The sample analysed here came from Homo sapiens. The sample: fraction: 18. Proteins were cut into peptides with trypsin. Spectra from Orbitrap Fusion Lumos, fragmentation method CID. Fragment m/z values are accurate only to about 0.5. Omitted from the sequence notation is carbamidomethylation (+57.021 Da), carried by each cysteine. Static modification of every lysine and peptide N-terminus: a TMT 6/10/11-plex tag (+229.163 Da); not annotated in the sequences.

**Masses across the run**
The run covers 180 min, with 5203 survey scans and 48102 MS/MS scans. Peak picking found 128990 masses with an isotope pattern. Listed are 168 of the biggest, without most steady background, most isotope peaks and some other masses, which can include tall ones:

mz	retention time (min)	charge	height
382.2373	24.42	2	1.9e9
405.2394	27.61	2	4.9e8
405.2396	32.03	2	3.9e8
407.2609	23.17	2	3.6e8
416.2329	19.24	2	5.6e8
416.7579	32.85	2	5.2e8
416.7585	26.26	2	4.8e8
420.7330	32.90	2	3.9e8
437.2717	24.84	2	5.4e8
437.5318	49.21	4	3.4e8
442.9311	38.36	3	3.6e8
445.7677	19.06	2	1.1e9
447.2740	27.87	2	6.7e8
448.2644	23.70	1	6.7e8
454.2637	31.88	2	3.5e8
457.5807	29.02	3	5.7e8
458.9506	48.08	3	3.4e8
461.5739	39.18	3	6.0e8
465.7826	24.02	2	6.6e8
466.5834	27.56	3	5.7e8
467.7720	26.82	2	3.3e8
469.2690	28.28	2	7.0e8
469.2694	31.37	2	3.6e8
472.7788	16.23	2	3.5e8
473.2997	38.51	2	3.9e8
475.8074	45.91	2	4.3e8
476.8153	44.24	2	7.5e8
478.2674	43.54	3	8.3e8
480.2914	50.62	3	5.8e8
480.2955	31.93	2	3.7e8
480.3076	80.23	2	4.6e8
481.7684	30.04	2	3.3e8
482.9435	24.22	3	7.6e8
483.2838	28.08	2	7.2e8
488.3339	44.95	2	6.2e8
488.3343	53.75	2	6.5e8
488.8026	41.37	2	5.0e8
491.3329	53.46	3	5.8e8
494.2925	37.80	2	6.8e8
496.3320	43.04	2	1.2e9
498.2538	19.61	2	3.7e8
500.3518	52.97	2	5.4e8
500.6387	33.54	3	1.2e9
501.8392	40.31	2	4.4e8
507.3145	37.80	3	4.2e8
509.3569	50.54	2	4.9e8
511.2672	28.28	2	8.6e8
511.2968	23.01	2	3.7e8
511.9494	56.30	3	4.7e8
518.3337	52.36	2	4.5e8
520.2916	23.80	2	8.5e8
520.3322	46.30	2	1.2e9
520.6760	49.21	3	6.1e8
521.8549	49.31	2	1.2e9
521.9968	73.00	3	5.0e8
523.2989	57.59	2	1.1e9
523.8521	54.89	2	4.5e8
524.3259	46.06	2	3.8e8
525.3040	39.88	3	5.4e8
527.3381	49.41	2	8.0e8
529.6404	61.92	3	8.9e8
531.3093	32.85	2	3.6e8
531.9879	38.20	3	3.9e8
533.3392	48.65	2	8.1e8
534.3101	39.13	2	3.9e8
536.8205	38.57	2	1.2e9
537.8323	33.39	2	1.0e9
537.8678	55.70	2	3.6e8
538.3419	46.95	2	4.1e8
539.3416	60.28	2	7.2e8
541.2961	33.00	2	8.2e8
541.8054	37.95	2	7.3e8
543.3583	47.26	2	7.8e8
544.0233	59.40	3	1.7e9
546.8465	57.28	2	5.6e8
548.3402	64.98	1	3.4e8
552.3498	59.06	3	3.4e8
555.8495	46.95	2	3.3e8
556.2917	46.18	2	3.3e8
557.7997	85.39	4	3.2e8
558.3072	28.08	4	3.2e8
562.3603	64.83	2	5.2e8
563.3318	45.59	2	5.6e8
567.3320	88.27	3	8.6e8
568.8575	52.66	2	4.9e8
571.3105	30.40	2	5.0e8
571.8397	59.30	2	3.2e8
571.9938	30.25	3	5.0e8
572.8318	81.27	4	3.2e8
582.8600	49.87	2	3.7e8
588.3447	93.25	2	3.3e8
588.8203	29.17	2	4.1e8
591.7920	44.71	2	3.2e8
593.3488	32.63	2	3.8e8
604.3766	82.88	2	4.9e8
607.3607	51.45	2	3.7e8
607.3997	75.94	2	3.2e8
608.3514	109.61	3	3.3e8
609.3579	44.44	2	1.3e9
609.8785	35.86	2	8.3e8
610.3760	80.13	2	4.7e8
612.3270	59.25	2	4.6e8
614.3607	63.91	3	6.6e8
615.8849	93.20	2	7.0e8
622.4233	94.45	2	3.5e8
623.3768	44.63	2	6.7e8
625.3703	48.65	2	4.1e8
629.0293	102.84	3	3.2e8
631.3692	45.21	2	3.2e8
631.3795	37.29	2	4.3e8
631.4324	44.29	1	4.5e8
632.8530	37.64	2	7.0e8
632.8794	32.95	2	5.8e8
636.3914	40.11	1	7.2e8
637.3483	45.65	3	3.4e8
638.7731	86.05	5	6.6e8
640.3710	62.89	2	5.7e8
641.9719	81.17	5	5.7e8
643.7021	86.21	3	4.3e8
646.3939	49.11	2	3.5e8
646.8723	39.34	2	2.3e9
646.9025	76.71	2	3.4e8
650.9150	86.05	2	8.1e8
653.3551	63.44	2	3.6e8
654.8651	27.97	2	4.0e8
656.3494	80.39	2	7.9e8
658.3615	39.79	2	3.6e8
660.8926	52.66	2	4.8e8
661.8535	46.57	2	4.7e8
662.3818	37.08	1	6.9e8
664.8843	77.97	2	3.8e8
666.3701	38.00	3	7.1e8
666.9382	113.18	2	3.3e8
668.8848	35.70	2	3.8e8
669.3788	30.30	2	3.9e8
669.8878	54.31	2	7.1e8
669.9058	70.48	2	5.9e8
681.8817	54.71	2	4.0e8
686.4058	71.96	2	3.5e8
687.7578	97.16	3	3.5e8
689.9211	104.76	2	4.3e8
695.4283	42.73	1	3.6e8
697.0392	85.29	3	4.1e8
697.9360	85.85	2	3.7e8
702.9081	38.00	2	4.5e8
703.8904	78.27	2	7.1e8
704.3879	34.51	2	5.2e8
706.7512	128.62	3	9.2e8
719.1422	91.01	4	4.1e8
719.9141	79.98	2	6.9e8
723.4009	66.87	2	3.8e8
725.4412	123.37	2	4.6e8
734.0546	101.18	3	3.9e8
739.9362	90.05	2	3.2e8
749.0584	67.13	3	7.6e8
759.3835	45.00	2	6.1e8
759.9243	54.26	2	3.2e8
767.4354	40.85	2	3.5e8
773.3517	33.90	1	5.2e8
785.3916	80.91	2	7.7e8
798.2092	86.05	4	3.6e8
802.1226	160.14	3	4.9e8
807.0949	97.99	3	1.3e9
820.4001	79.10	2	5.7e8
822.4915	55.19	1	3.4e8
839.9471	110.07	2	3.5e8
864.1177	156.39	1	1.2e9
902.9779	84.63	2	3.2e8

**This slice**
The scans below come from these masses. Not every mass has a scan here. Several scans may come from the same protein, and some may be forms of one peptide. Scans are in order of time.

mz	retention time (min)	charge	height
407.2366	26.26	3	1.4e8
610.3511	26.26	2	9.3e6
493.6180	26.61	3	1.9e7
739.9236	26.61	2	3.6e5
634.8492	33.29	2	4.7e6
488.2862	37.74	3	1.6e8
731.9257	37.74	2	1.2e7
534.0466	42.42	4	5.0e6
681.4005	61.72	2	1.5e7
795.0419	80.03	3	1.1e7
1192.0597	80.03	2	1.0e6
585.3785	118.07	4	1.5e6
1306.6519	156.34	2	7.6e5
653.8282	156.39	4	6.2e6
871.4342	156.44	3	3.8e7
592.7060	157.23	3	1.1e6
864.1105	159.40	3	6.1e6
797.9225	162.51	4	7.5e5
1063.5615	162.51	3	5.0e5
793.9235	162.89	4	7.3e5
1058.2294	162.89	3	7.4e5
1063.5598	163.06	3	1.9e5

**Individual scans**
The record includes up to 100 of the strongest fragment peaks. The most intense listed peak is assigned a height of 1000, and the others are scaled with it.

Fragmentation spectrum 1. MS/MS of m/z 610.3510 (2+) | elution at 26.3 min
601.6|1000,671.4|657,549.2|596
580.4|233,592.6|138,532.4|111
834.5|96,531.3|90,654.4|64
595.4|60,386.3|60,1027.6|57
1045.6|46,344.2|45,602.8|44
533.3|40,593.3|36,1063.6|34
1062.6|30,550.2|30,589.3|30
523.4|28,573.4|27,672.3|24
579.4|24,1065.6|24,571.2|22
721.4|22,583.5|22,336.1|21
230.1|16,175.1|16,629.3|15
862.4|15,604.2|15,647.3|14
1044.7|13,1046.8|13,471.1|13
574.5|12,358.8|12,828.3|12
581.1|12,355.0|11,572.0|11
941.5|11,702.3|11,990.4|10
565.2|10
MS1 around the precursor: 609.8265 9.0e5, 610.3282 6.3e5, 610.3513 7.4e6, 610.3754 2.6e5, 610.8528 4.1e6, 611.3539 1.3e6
Call: RLGDSSLSR - 98%
From: Eukaryotic translation initiation factor 3 subunit A (EIF3A, Q14152)
Fragment annotation:
y1: 175.1
b1: 386.3
b8++: 523.4
y5-H2O: 531.3
y5-NH3: 532.4
y5-NH3 isotope: 533.3
y5: 549.2
y5 isotope: 550.2
p-H2O++: 601.6
b4-NH3: 654.4
b4: 671.4
b4 isotope: 672.3
y7: 721.4
y8: 834.5
b8-H2O: 1027.6
b8: 1045.6
b8 isotope: 1046.8

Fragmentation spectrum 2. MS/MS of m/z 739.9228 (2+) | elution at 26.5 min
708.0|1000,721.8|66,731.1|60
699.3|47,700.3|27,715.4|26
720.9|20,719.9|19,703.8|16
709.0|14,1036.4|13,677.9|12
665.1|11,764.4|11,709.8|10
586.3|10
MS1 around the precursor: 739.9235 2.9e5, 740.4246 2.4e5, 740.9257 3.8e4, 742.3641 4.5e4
Call: RAEEQM(+15.99)LK - 90%
From: Eukaryotic translation initiation factor 3 subunit A (EIF3A, Q14152)
Fragment annotation:
b4: 715.4
p-H2O++: 731.1

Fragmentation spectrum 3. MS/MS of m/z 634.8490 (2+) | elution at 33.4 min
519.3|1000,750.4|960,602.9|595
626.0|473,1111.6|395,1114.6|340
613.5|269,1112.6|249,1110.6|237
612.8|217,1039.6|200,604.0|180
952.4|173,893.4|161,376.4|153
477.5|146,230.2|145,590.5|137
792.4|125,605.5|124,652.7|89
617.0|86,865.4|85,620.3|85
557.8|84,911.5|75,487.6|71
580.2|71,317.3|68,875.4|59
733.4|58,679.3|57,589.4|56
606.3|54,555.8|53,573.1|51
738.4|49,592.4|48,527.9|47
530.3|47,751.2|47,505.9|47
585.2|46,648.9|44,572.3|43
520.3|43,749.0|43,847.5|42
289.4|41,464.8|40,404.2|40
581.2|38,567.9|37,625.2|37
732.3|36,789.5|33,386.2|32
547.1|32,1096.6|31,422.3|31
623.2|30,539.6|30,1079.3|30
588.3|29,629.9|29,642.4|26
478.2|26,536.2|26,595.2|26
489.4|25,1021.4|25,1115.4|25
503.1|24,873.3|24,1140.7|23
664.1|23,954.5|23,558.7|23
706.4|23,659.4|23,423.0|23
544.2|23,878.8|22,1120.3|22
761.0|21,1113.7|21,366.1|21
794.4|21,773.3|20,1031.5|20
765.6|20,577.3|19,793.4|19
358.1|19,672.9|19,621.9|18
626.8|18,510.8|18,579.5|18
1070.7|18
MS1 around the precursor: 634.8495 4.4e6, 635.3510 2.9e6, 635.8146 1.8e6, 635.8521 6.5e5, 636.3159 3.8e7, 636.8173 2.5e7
Call: SSDCITK - 99%
From: Reticulon-3 (RTN3, O95197)
Fragment annotation:
b1: 317.3
y1: 376.4
b2-H2O: 386.2
b2: 404.2
y2: 477.5
b3: 519.3
b3 isotope: 520.3
y3: 590.5
p-H2O++: 626.0
b4: 679.3
y4-H2O: 732.3
y4-NH3: 733.4
y4: 750.4
b5: 792.4
b5 isotope: 793.4
y5-H2O: 847.5
y5: 865.4
b6-H2O: 875.4
b6: 893.4
y6: 952.4

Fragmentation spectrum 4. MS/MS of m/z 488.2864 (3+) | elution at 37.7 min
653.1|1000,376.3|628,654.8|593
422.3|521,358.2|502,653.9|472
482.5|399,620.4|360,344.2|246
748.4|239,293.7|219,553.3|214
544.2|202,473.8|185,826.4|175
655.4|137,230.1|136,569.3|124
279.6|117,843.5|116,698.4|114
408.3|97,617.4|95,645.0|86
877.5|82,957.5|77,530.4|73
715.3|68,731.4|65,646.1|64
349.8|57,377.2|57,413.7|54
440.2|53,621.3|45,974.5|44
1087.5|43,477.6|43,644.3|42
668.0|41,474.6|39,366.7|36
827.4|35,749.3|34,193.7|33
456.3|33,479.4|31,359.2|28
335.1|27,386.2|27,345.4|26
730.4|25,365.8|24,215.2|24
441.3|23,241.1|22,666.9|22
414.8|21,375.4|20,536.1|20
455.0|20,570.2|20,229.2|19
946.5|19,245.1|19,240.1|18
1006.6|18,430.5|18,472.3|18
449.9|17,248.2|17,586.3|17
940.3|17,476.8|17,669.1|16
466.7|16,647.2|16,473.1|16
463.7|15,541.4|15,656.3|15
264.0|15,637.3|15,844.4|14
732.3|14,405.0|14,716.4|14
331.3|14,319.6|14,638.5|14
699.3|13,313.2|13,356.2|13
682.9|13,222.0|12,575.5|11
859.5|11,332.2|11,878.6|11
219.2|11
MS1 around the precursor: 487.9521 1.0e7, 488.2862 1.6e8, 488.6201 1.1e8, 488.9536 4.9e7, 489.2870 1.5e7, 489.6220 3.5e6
Call: RAEEQMLK - 99%
From: Eukaryotic translation initiation factor 3 subunit A (EIF3A, Q14152)
Fragment annotation:
b1++: 193.7
b3++: 293.7
b4++ or a1: 358.2
y1: 376.3
y1 isotope: 377.2
b1: 386.2
b5++: 422.3
b2-NH3: 440.2
p-H2O+++: 482.5
b7++: 544.2
b3-NH3: 569.3
b3-NH3 isotope: 570.2
y3: 620.4
y3 isotope: 621.3
b4-NH3: 698.4
b4-NH3 isotope: 699.3
b4: 715.3
b4 isotope: 716.4
y4-NH3: 731.4
y4-NH3 isotope: 732.3
y4: 748.4
y4 isotope: 749.3
b5-NH3: 826.4
b5-NH3 isotope: 827.4
b5: 843.5
b5 isotope: 844.4
y5: 877.5
y5 isotope: 878.6
b6-NH3: 957.5
b6: 974.5
b7: 1087.5

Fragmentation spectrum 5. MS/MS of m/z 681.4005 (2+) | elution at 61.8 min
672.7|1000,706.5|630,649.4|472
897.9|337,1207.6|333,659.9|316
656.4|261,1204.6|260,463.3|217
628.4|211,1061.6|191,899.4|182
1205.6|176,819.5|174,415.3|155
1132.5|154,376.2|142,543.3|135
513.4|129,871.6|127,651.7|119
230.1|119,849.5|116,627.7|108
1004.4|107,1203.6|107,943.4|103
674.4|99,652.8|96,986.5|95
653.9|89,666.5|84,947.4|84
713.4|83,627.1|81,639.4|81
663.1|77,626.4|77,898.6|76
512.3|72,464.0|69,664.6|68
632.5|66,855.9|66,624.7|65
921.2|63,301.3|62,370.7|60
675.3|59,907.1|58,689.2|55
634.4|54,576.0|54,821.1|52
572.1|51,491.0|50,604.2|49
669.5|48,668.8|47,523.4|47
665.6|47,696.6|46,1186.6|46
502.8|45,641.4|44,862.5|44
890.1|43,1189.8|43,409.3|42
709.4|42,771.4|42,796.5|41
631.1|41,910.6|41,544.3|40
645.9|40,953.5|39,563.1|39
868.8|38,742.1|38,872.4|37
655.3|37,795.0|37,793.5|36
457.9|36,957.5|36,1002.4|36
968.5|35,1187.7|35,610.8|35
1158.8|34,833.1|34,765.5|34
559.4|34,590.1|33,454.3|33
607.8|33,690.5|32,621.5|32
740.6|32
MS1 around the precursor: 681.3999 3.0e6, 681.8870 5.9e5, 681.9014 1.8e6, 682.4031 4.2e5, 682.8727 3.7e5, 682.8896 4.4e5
Call: ANQLGWSK - 99%
From: Cytochrome c oxidase assembly protein COX18, mitochondrial (COX18, Q8N8Q8)
Fragment annotation:
b1: 301.3
y1: 376.2
b2: 415.3
y2: 463.3
b3: 543.3
b3 isotope: 544.3
a4: 628.4
b4-NH3: 639.4
y3: 649.4
b4: 656.4
p-H2O++: 672.7
y4: 706.5
b5: 713.4
y5: 819.5
b6: 899.4
y6: 947.4
b7-H2O: 968.5
b7: 986.5
y7: 1061.6

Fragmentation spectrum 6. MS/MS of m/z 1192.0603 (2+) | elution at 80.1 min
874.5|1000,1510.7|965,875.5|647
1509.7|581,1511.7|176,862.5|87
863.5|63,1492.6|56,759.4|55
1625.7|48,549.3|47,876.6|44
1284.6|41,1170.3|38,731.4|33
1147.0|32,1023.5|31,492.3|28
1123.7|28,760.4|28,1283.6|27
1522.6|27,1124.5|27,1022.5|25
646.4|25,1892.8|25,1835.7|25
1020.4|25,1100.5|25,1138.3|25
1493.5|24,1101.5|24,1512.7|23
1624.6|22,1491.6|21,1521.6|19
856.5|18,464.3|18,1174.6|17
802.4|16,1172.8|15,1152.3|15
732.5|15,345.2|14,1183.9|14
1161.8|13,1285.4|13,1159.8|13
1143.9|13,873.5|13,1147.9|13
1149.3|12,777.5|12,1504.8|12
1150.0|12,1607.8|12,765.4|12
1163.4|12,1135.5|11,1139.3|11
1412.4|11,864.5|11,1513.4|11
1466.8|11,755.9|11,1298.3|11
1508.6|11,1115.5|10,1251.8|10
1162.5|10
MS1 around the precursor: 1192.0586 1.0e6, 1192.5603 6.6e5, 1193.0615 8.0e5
Call: DFGPIDPECTCPTCQK - 99%
From: Queuine tRNA-ribosyltransferase catalytic subunit 1 (QTRT1, Q9BXR0)
Fragment annotation:
b2: 492.3
b3: 549.3
a5: 731.4
b5: 759.4
b5 isotope: 760.4
y4: 765.4
y5: 862.5
b6: 874.5
b6 isotope: 875.5
y6: 1022.5
b8: 1100.5
y7: 1123.7
y8: 1283.6
y10-H2O: 1491.6
y10-NH3: 1492.6
y10-NH3 isotope: 1493.5
y10: 1509.7
b11: 1521.6
y11: 1624.6

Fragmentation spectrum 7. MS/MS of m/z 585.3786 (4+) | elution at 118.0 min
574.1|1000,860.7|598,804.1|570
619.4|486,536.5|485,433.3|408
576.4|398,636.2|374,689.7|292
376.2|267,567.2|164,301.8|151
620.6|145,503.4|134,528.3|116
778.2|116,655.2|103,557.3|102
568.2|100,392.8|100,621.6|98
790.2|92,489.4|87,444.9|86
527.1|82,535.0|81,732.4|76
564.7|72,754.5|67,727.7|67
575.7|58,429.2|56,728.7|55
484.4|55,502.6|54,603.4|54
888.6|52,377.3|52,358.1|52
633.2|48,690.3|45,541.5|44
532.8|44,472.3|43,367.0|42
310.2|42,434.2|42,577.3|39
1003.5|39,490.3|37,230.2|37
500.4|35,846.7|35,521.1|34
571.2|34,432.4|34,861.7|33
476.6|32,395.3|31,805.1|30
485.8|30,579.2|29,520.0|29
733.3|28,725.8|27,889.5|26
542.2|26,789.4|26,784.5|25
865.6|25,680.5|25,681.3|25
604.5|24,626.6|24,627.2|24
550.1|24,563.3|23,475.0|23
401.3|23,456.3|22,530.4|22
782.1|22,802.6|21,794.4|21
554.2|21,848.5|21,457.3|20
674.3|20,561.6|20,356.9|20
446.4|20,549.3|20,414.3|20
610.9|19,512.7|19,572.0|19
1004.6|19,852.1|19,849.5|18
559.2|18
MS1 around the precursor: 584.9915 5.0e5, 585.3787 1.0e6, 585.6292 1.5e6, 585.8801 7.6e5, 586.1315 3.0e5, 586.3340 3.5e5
Call: RGLIDVKPLGVIWGK - 99%
From: Ubiquitin-like domain-containing CTD phosphatase 1 (UBLCP1, Q8WVY7)
Fragment annotation:
y1: 376.2
y1 isotope: 377.3
b5++: 392.8
y2: 433.3
y2 isotope: 434.2
y6++: 444.9
b10+++: 503.4
a3: 528.3
b11+++: 536.5
b12+++: 574.1
y3: 619.4
b13+++: 636.2
b14+++: 655.2
y4: 732.4
y4 isotope: 733.3
y10++: 778.2
b5: 784.5
b11++: 804.1
b12++: 860.7
y6: 888.6
y6 isotope: 889.5

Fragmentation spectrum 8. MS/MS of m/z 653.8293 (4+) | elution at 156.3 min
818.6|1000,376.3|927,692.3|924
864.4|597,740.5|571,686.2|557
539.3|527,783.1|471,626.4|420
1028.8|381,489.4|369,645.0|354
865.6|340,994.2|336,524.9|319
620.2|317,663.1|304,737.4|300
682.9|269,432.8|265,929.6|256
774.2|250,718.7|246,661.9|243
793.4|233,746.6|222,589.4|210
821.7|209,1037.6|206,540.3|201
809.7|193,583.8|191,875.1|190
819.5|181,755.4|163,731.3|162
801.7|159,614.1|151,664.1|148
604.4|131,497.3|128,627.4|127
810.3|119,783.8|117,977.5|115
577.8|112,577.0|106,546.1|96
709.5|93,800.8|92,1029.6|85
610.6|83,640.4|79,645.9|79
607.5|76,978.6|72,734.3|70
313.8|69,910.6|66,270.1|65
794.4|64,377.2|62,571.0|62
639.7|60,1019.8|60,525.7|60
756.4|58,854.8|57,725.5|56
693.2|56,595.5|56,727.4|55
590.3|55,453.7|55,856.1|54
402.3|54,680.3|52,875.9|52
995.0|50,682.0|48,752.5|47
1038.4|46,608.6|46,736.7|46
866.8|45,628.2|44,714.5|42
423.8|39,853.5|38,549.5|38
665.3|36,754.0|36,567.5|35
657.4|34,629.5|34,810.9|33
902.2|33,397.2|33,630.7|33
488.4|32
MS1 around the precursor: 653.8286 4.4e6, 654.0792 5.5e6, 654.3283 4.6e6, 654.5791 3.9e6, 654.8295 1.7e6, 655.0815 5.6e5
Call: TAFDEAIAELDTLSEESYK, carrying a sodium ion in place of a proton (+21.982 Da) at an undetermined site - 90%
From: 14-3-3 protein zeta/delta (YWHAZ, P63104)
Fragment annotation:
y1: 376.3
y1 isotope: 377.2
b2: 402.3
y6++: 497.3
y2: 539.3
y2 isotope: 540.3
b9++: 589.4
y8++: 604.4
y3: 626.4
y3 isotope: 627.4
y9++: 661.9
y10-H2O++: 709.5
y10++: 718.7
y4-H2O: 737.4
y4: 755.4
y4 isotope: 756.4
y11++: 783.1
b5: 793.4
b5 isotope: 794.4
y12++: 818.6
b6: 864.4
b6 isotope: 865.6
y13++: 875.1
y14++: 910.6
b15++: 929.6
b7: 977.5
b7 isotope: 978.6
b16++: 994.2
b17-H2O++: 1028.8
b17++: 1037.6

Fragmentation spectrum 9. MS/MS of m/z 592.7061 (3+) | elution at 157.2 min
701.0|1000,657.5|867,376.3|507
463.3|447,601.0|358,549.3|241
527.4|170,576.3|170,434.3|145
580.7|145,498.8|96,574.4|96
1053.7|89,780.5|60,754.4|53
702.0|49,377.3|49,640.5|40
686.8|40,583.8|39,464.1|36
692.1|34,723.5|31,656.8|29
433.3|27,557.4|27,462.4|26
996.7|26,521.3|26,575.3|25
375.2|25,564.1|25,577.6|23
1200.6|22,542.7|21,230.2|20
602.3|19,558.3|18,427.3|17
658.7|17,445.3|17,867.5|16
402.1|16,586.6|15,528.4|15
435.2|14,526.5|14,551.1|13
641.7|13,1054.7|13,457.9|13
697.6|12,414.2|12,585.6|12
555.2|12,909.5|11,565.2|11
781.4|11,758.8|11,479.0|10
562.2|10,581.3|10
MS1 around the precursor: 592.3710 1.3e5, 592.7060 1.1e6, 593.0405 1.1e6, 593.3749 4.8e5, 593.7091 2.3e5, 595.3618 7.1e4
Call: LALIGGLEGFLSK - 99%
From: Pentatricopeptide repeat-containing protein 1, mitochondrial (PTCD1, O75127)
Fragment annotation:
y1: 376.3
y1 isotope: 377.3
b7++: 434.3
y2: 463.3
y2 isotope: 464.1
b8++: 498.8
b3 or b9++: 527.4
y3: 576.3
b10++: 601.0
b4: 640.5
b11++: 657.5
b12-H2O++: 692.1
b12++: 701.0
y4: 723.5
b6: 754.4
y5: 780.5
y5 isotope: 781.4
y6: 909.5
b8: 996.7
b9: 1053.7
b9 isotope: 1054.7
b10: 1200.6

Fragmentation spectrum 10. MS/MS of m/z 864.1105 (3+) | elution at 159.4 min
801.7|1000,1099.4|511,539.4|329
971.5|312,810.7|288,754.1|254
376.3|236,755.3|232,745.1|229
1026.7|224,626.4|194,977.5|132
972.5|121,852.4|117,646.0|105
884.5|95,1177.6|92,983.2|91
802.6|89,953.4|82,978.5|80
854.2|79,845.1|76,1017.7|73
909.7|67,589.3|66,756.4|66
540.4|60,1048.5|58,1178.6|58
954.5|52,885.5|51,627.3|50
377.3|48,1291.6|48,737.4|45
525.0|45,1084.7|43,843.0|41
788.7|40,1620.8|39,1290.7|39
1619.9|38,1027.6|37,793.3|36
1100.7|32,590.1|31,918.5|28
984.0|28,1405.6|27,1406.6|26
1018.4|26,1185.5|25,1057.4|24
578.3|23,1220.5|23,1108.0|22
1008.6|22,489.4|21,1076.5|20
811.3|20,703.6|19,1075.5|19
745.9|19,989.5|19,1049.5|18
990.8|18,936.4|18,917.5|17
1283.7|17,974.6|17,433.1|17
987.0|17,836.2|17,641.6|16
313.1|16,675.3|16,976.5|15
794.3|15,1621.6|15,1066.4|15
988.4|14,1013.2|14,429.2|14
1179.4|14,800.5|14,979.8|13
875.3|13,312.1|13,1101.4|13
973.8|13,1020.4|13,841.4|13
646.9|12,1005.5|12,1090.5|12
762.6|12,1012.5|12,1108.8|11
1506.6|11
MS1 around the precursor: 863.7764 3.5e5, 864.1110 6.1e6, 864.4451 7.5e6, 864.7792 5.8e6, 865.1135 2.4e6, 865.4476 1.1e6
Against scan 8, this peptide measures about 21.98 Da lighter. Recurring here: that scan's b5, b7, b9++, y1, y2 and y3. Moved by the same mass, divided by the ion's charge: scan 8's b15++ to 918.5, b16++ to 983.2, b17++ to 1026.7.
Call: TAFDEAIAELDTLSEESYK - 99%
From: 14-3-3 protein zeta/delta (YWHAZ, P63104)
Fragment annotation:
y1: 376.3
y1 isotope: 377.3
y2: 539.4
y2 isotope: 540.4
b9++: 589.3
y3: 626.4
y3 isotope: 627.3
b10++: 646.0
y4-H2O: 737.4
b12-H2O++: 745.1
b12++: 754.1
b5: 793.3
b5 isotope: 794.3
b13-H2O++: 801.7
b13++: 810.7
b14-H2O++: 845.1
y5: 884.5
y5 isotope: 885.5
b15++: 918.5
y6-H2O: 953.4
y6: 971.5
y6 isotope: 972.5
b7: 977.5
b7 isotope: 978.5
b16++: 983.2
b17++: 1026.7
b8: 1048.5
b8 isotope: 1049.5
y7: 1084.7
b18-H2O++: 1099.4
b18++: 1108.0
b9: 1177.6
b9 isotope: 1178.6
y8: 1185.5
b10: 1290.7
b11: 1405.6
b11 isotope: 1406.6
b13: 1619.9
b13 isotope: 1620.8

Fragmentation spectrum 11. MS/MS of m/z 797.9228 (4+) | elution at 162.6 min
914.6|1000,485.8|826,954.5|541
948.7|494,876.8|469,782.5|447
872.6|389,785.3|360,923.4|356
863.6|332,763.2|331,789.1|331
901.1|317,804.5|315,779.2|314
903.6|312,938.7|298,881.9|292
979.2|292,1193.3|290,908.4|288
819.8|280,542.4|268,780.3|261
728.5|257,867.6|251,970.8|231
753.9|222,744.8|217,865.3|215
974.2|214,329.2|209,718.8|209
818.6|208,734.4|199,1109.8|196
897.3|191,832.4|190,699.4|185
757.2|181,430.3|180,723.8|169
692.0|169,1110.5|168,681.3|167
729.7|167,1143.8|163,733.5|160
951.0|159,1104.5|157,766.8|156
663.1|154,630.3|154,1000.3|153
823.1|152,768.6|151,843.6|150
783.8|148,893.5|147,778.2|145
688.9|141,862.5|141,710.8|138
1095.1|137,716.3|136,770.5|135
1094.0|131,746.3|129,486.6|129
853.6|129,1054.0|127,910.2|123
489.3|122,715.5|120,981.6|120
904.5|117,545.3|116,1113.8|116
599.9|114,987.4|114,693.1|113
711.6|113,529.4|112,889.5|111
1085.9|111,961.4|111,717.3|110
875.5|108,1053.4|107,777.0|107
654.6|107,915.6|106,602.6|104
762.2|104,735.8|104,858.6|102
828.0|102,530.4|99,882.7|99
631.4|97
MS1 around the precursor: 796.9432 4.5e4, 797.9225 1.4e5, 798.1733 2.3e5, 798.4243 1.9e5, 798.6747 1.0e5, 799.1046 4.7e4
Call: SVQIQNALGSDIIM(+15.99)QLDDVVSSTVTGPR - 90%
From: Queuine tRNA-ribosyltransferase catalytic subunit 1 (QTRT1, Q9BXR0)
Fragment annotation:
y3: 329.2
y4: 430.3
y5: 529.4
y6: 630.3
y8: 804.5
b14++ or y16-H2O++: 858.6
y16++: 867.6
y9: 903.6
y9 isotope: 904.5
b16++: 979.2
y18++: 981.6
b19++: 1143.8
b20++: 1193.3

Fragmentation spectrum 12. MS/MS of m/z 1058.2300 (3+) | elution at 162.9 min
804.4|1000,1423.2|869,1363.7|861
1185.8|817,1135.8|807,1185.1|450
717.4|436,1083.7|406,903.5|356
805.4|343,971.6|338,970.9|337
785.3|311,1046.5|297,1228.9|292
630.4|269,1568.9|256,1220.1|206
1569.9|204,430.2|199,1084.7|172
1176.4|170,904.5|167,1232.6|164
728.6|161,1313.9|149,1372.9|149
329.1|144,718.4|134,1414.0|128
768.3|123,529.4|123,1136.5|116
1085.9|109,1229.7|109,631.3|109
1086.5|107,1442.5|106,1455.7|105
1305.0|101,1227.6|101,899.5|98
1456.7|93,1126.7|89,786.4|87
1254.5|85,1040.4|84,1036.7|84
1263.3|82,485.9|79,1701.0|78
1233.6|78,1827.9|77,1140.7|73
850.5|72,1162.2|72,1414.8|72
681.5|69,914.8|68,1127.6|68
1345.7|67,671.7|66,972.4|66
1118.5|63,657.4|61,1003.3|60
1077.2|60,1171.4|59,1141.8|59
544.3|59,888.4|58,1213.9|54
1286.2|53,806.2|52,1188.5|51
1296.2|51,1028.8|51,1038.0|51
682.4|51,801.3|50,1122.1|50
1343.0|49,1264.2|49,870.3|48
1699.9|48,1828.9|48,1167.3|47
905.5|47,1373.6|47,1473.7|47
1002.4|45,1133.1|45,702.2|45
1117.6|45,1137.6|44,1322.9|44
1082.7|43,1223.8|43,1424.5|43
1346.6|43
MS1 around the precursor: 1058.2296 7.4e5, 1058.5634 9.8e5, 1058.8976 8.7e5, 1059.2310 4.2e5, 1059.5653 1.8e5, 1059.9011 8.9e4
Compared with scan 11, the neutral mass is about 15.99 Da lighter. The peaks in common include that scan's y3, y4, y5, y6, y8 and y9. Moved by the same mass, divided by the ion's charge: that scan's b16++ to 970.9, b19++ to 1135.8, b20++ to 1185.1.
Call: SVQIQNALGSDIIMQLDDVVSSTVTGPR - 99%
From: Queuine tRNA-ribosyltransferase catalytic subunit 1 (QTRT1, Q9BXR0)
Fragment annotation:
y3: 329.1
y4: 430.2
y5: 529.4
b3: 544.3
y6: 630.4
y6 isotope: 631.3
b4: 657.4
y7: 717.4
y7 isotope: 718.4
y14-H2O++ or b12++: 728.6
y8: 804.4
y8 isotope: 805.4
b6: 899.5
y9: 903.5
y9 isotope: 904.5
b15++: 914.8
b16++: 970.9
y20-H2O++: 1036.7
b18-H2O++: 1077.2
b8: 1083.7
b8 isotope: 1084.7
b18++: 1086.5
y11: 1117.6
b19-H2O++: 1126.7
b19++: 1135.8
b9: 1140.7
b9 isotope: 1141.8
b20-H2O++: 1176.4
b20++: 1185.1
b10: 1227.6
b21++: 1228.9
y12: 1232.6
y12 isotope: 1233.6
b22-H2O++: 1263.3
b23-H2O++: 1313.9
b23++: 1322.9
y13: 1345.7
y13 isotope: 1346.6
b25-H2O++: 1414.0
b25++: 1423.2
b26-H2O++: 1442.5
b12 or y14-H2O: 1455.7
y14: 1473.7
b13: 1568.9
b13 isotope: 1569.9
b15: 1827.9
b15 isotope: 1828.9

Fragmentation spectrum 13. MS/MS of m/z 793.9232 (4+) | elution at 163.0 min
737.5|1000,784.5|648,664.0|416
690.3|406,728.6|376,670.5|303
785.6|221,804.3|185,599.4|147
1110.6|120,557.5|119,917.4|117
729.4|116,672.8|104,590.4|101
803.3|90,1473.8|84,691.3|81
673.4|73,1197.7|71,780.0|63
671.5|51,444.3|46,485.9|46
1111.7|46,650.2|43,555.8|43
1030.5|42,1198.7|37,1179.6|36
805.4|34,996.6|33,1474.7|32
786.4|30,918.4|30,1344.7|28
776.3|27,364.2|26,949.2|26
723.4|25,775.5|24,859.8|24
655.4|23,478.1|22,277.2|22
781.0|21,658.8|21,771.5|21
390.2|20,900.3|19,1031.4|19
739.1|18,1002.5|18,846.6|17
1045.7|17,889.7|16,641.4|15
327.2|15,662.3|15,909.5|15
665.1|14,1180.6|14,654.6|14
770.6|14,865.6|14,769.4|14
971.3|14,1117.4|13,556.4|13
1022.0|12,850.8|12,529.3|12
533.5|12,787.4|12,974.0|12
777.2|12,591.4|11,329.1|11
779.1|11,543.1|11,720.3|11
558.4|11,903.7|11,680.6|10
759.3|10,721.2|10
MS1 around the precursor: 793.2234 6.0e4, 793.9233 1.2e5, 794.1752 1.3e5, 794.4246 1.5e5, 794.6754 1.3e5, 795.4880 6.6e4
Call: SVQIQNALGSDIIMQLDDVVSSTVTGPR - 90%
From: Queuine tRNA-ribosyltransferase catalytic subunit 1 (QTRT1, Q9BXR0)
Fragment annotation:
y13++: 673.4
b12++ or y14-H2O++: 728.6
y14++: 737.5
y15++: 803.3
y8: 804.3
y8 isotope: 805.4
y16++: 859.8
y14: 1473.8
y14 isotope: 1474.7

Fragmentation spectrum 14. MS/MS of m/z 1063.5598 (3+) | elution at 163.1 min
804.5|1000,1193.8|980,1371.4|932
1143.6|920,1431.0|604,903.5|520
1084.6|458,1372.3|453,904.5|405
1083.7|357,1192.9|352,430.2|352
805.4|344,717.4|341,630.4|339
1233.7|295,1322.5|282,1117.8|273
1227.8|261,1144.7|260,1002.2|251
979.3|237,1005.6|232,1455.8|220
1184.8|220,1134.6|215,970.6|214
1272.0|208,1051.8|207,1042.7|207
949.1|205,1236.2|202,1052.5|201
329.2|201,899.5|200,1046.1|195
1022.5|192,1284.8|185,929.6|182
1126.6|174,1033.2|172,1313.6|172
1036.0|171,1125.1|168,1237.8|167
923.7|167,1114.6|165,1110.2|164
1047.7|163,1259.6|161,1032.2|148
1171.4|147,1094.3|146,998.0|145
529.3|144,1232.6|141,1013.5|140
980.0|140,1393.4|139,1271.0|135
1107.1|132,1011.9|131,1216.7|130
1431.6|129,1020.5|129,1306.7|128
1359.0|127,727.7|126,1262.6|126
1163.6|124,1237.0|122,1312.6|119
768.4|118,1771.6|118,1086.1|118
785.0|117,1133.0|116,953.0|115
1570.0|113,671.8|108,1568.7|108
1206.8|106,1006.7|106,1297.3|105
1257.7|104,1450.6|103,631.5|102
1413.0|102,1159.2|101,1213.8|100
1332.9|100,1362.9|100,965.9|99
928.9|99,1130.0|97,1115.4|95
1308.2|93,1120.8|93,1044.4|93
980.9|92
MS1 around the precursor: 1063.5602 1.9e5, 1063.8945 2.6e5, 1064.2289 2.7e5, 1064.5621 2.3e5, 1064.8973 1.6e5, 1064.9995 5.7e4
Same neutral mass as scan 11, in a different charge state and at about the same time. Shared peaks include scan 11's b19++, b20++, y3, y4, y5, y6, y8 and y9.
Call: SVQIQNALGSDIIM(+15.99)QLDDVVSSTVTGPR - 99%
From: Queuine tRNA-ribosyltransferase catalytic subunit 1 (QTRT1, Q9BXR0)
Fragment annotation:
y3: 329.2
y4: 430.2
y5: 529.3
y6: 630.4
y6 isotope: 631.5
y7: 717.4
b5-NH3: 768.4
y8: 804.5
y8 isotope: 805.4
b6: 899.5
y9: 903.5
b7: 970.6
b16++: 979.3
b8: 1083.7
b18++: 1094.3
y21++: 1110.2
b19-H2O++: 1134.6
b19++: 1143.6
b20++: 1192.9
b10 or b21-H2O++: 1227.8
y12: 1232.6
b24-H2O++: 1371.4
b25++: 1431.0
b12: 1455.8

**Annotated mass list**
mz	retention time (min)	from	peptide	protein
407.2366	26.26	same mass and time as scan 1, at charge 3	RLGDSSLSR	EIF3A
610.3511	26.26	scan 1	RLGDSSLSR	EIF3A
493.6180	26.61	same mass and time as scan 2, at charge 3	RAEEQM(+15.99)LK	EIF3A
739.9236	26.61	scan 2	RAEEQM(+15.99)LK	EIF3A
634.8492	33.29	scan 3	SSDCITK	RTN3
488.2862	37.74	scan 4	RAEEQMLK	EIF3A
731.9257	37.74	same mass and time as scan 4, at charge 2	RAEEQMLK	EIF3A
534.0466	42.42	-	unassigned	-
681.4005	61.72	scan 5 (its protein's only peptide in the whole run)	ANQLGWSK	COX18 (rests on one peptide)
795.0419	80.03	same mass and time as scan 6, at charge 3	DFGPIDPECTCPTCQK	QTRT1
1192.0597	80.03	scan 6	DFGPIDPECTCPTCQK	QTRT1
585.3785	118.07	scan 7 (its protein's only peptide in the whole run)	RGLIDVKPLGVIWGK	UBLCP1 (rests on one peptide)
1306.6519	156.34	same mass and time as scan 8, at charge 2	TAFDEAIAELDTLSEESYK with a sodium ion in place of a proton (+21.982 Da) (unlocalised)	YWHAZ
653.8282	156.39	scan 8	TAFDEAIAELDTLSEESYK, carrying a sodium ion in place of a proton (+21.982 Da) at an undetermined site	YWHAZ
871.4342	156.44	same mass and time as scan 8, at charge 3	TAFDEAIAELDTLSEESYK with a sodium ion in place of a proton (+21.982 Da); the site is not settled	YWHAZ
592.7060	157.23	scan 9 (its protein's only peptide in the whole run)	LALIGGLEGFLSK	PTCD1 (rests on one peptide)
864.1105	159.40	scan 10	TAFDEAIAELDTLSEESYK	YWHAZ
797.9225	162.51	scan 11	SVQIQNALGSDIIM(+15.99)QLDDVVSSTVTGPR	QTRT1
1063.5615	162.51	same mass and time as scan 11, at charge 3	SVQIQNALGSDIIM(+15.99)QLDDVVSSTVTGPR	QTRT1
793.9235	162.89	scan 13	SVQIQNALGSDIIMQLDDVVSSTVTGPR	QTRT1
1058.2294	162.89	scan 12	SVQIQNALGSDIIMQLDDVVSSTVTGPR	QTRT1
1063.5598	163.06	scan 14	SVQIQNALGSDIIM(+15.99)QLDDVVSSTVTGPR	QTRT1

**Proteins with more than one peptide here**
- Scans 1, 2 and 4: 2 peptides of Eukaryotic translation initiation factor 3 subunit A (EIF3A, Q14152). These scans cover residues 817-824 and 877-885 of its 1382 residues.
- Scans 6, 11, 12, 13 and 14: 2 peptides of Queuine tRNA-ribosyltransferase catalytic subunit 1 (QTRT1, Q9BXR0). These scans cover residues 143-170 and 309-324 of its 403 residues.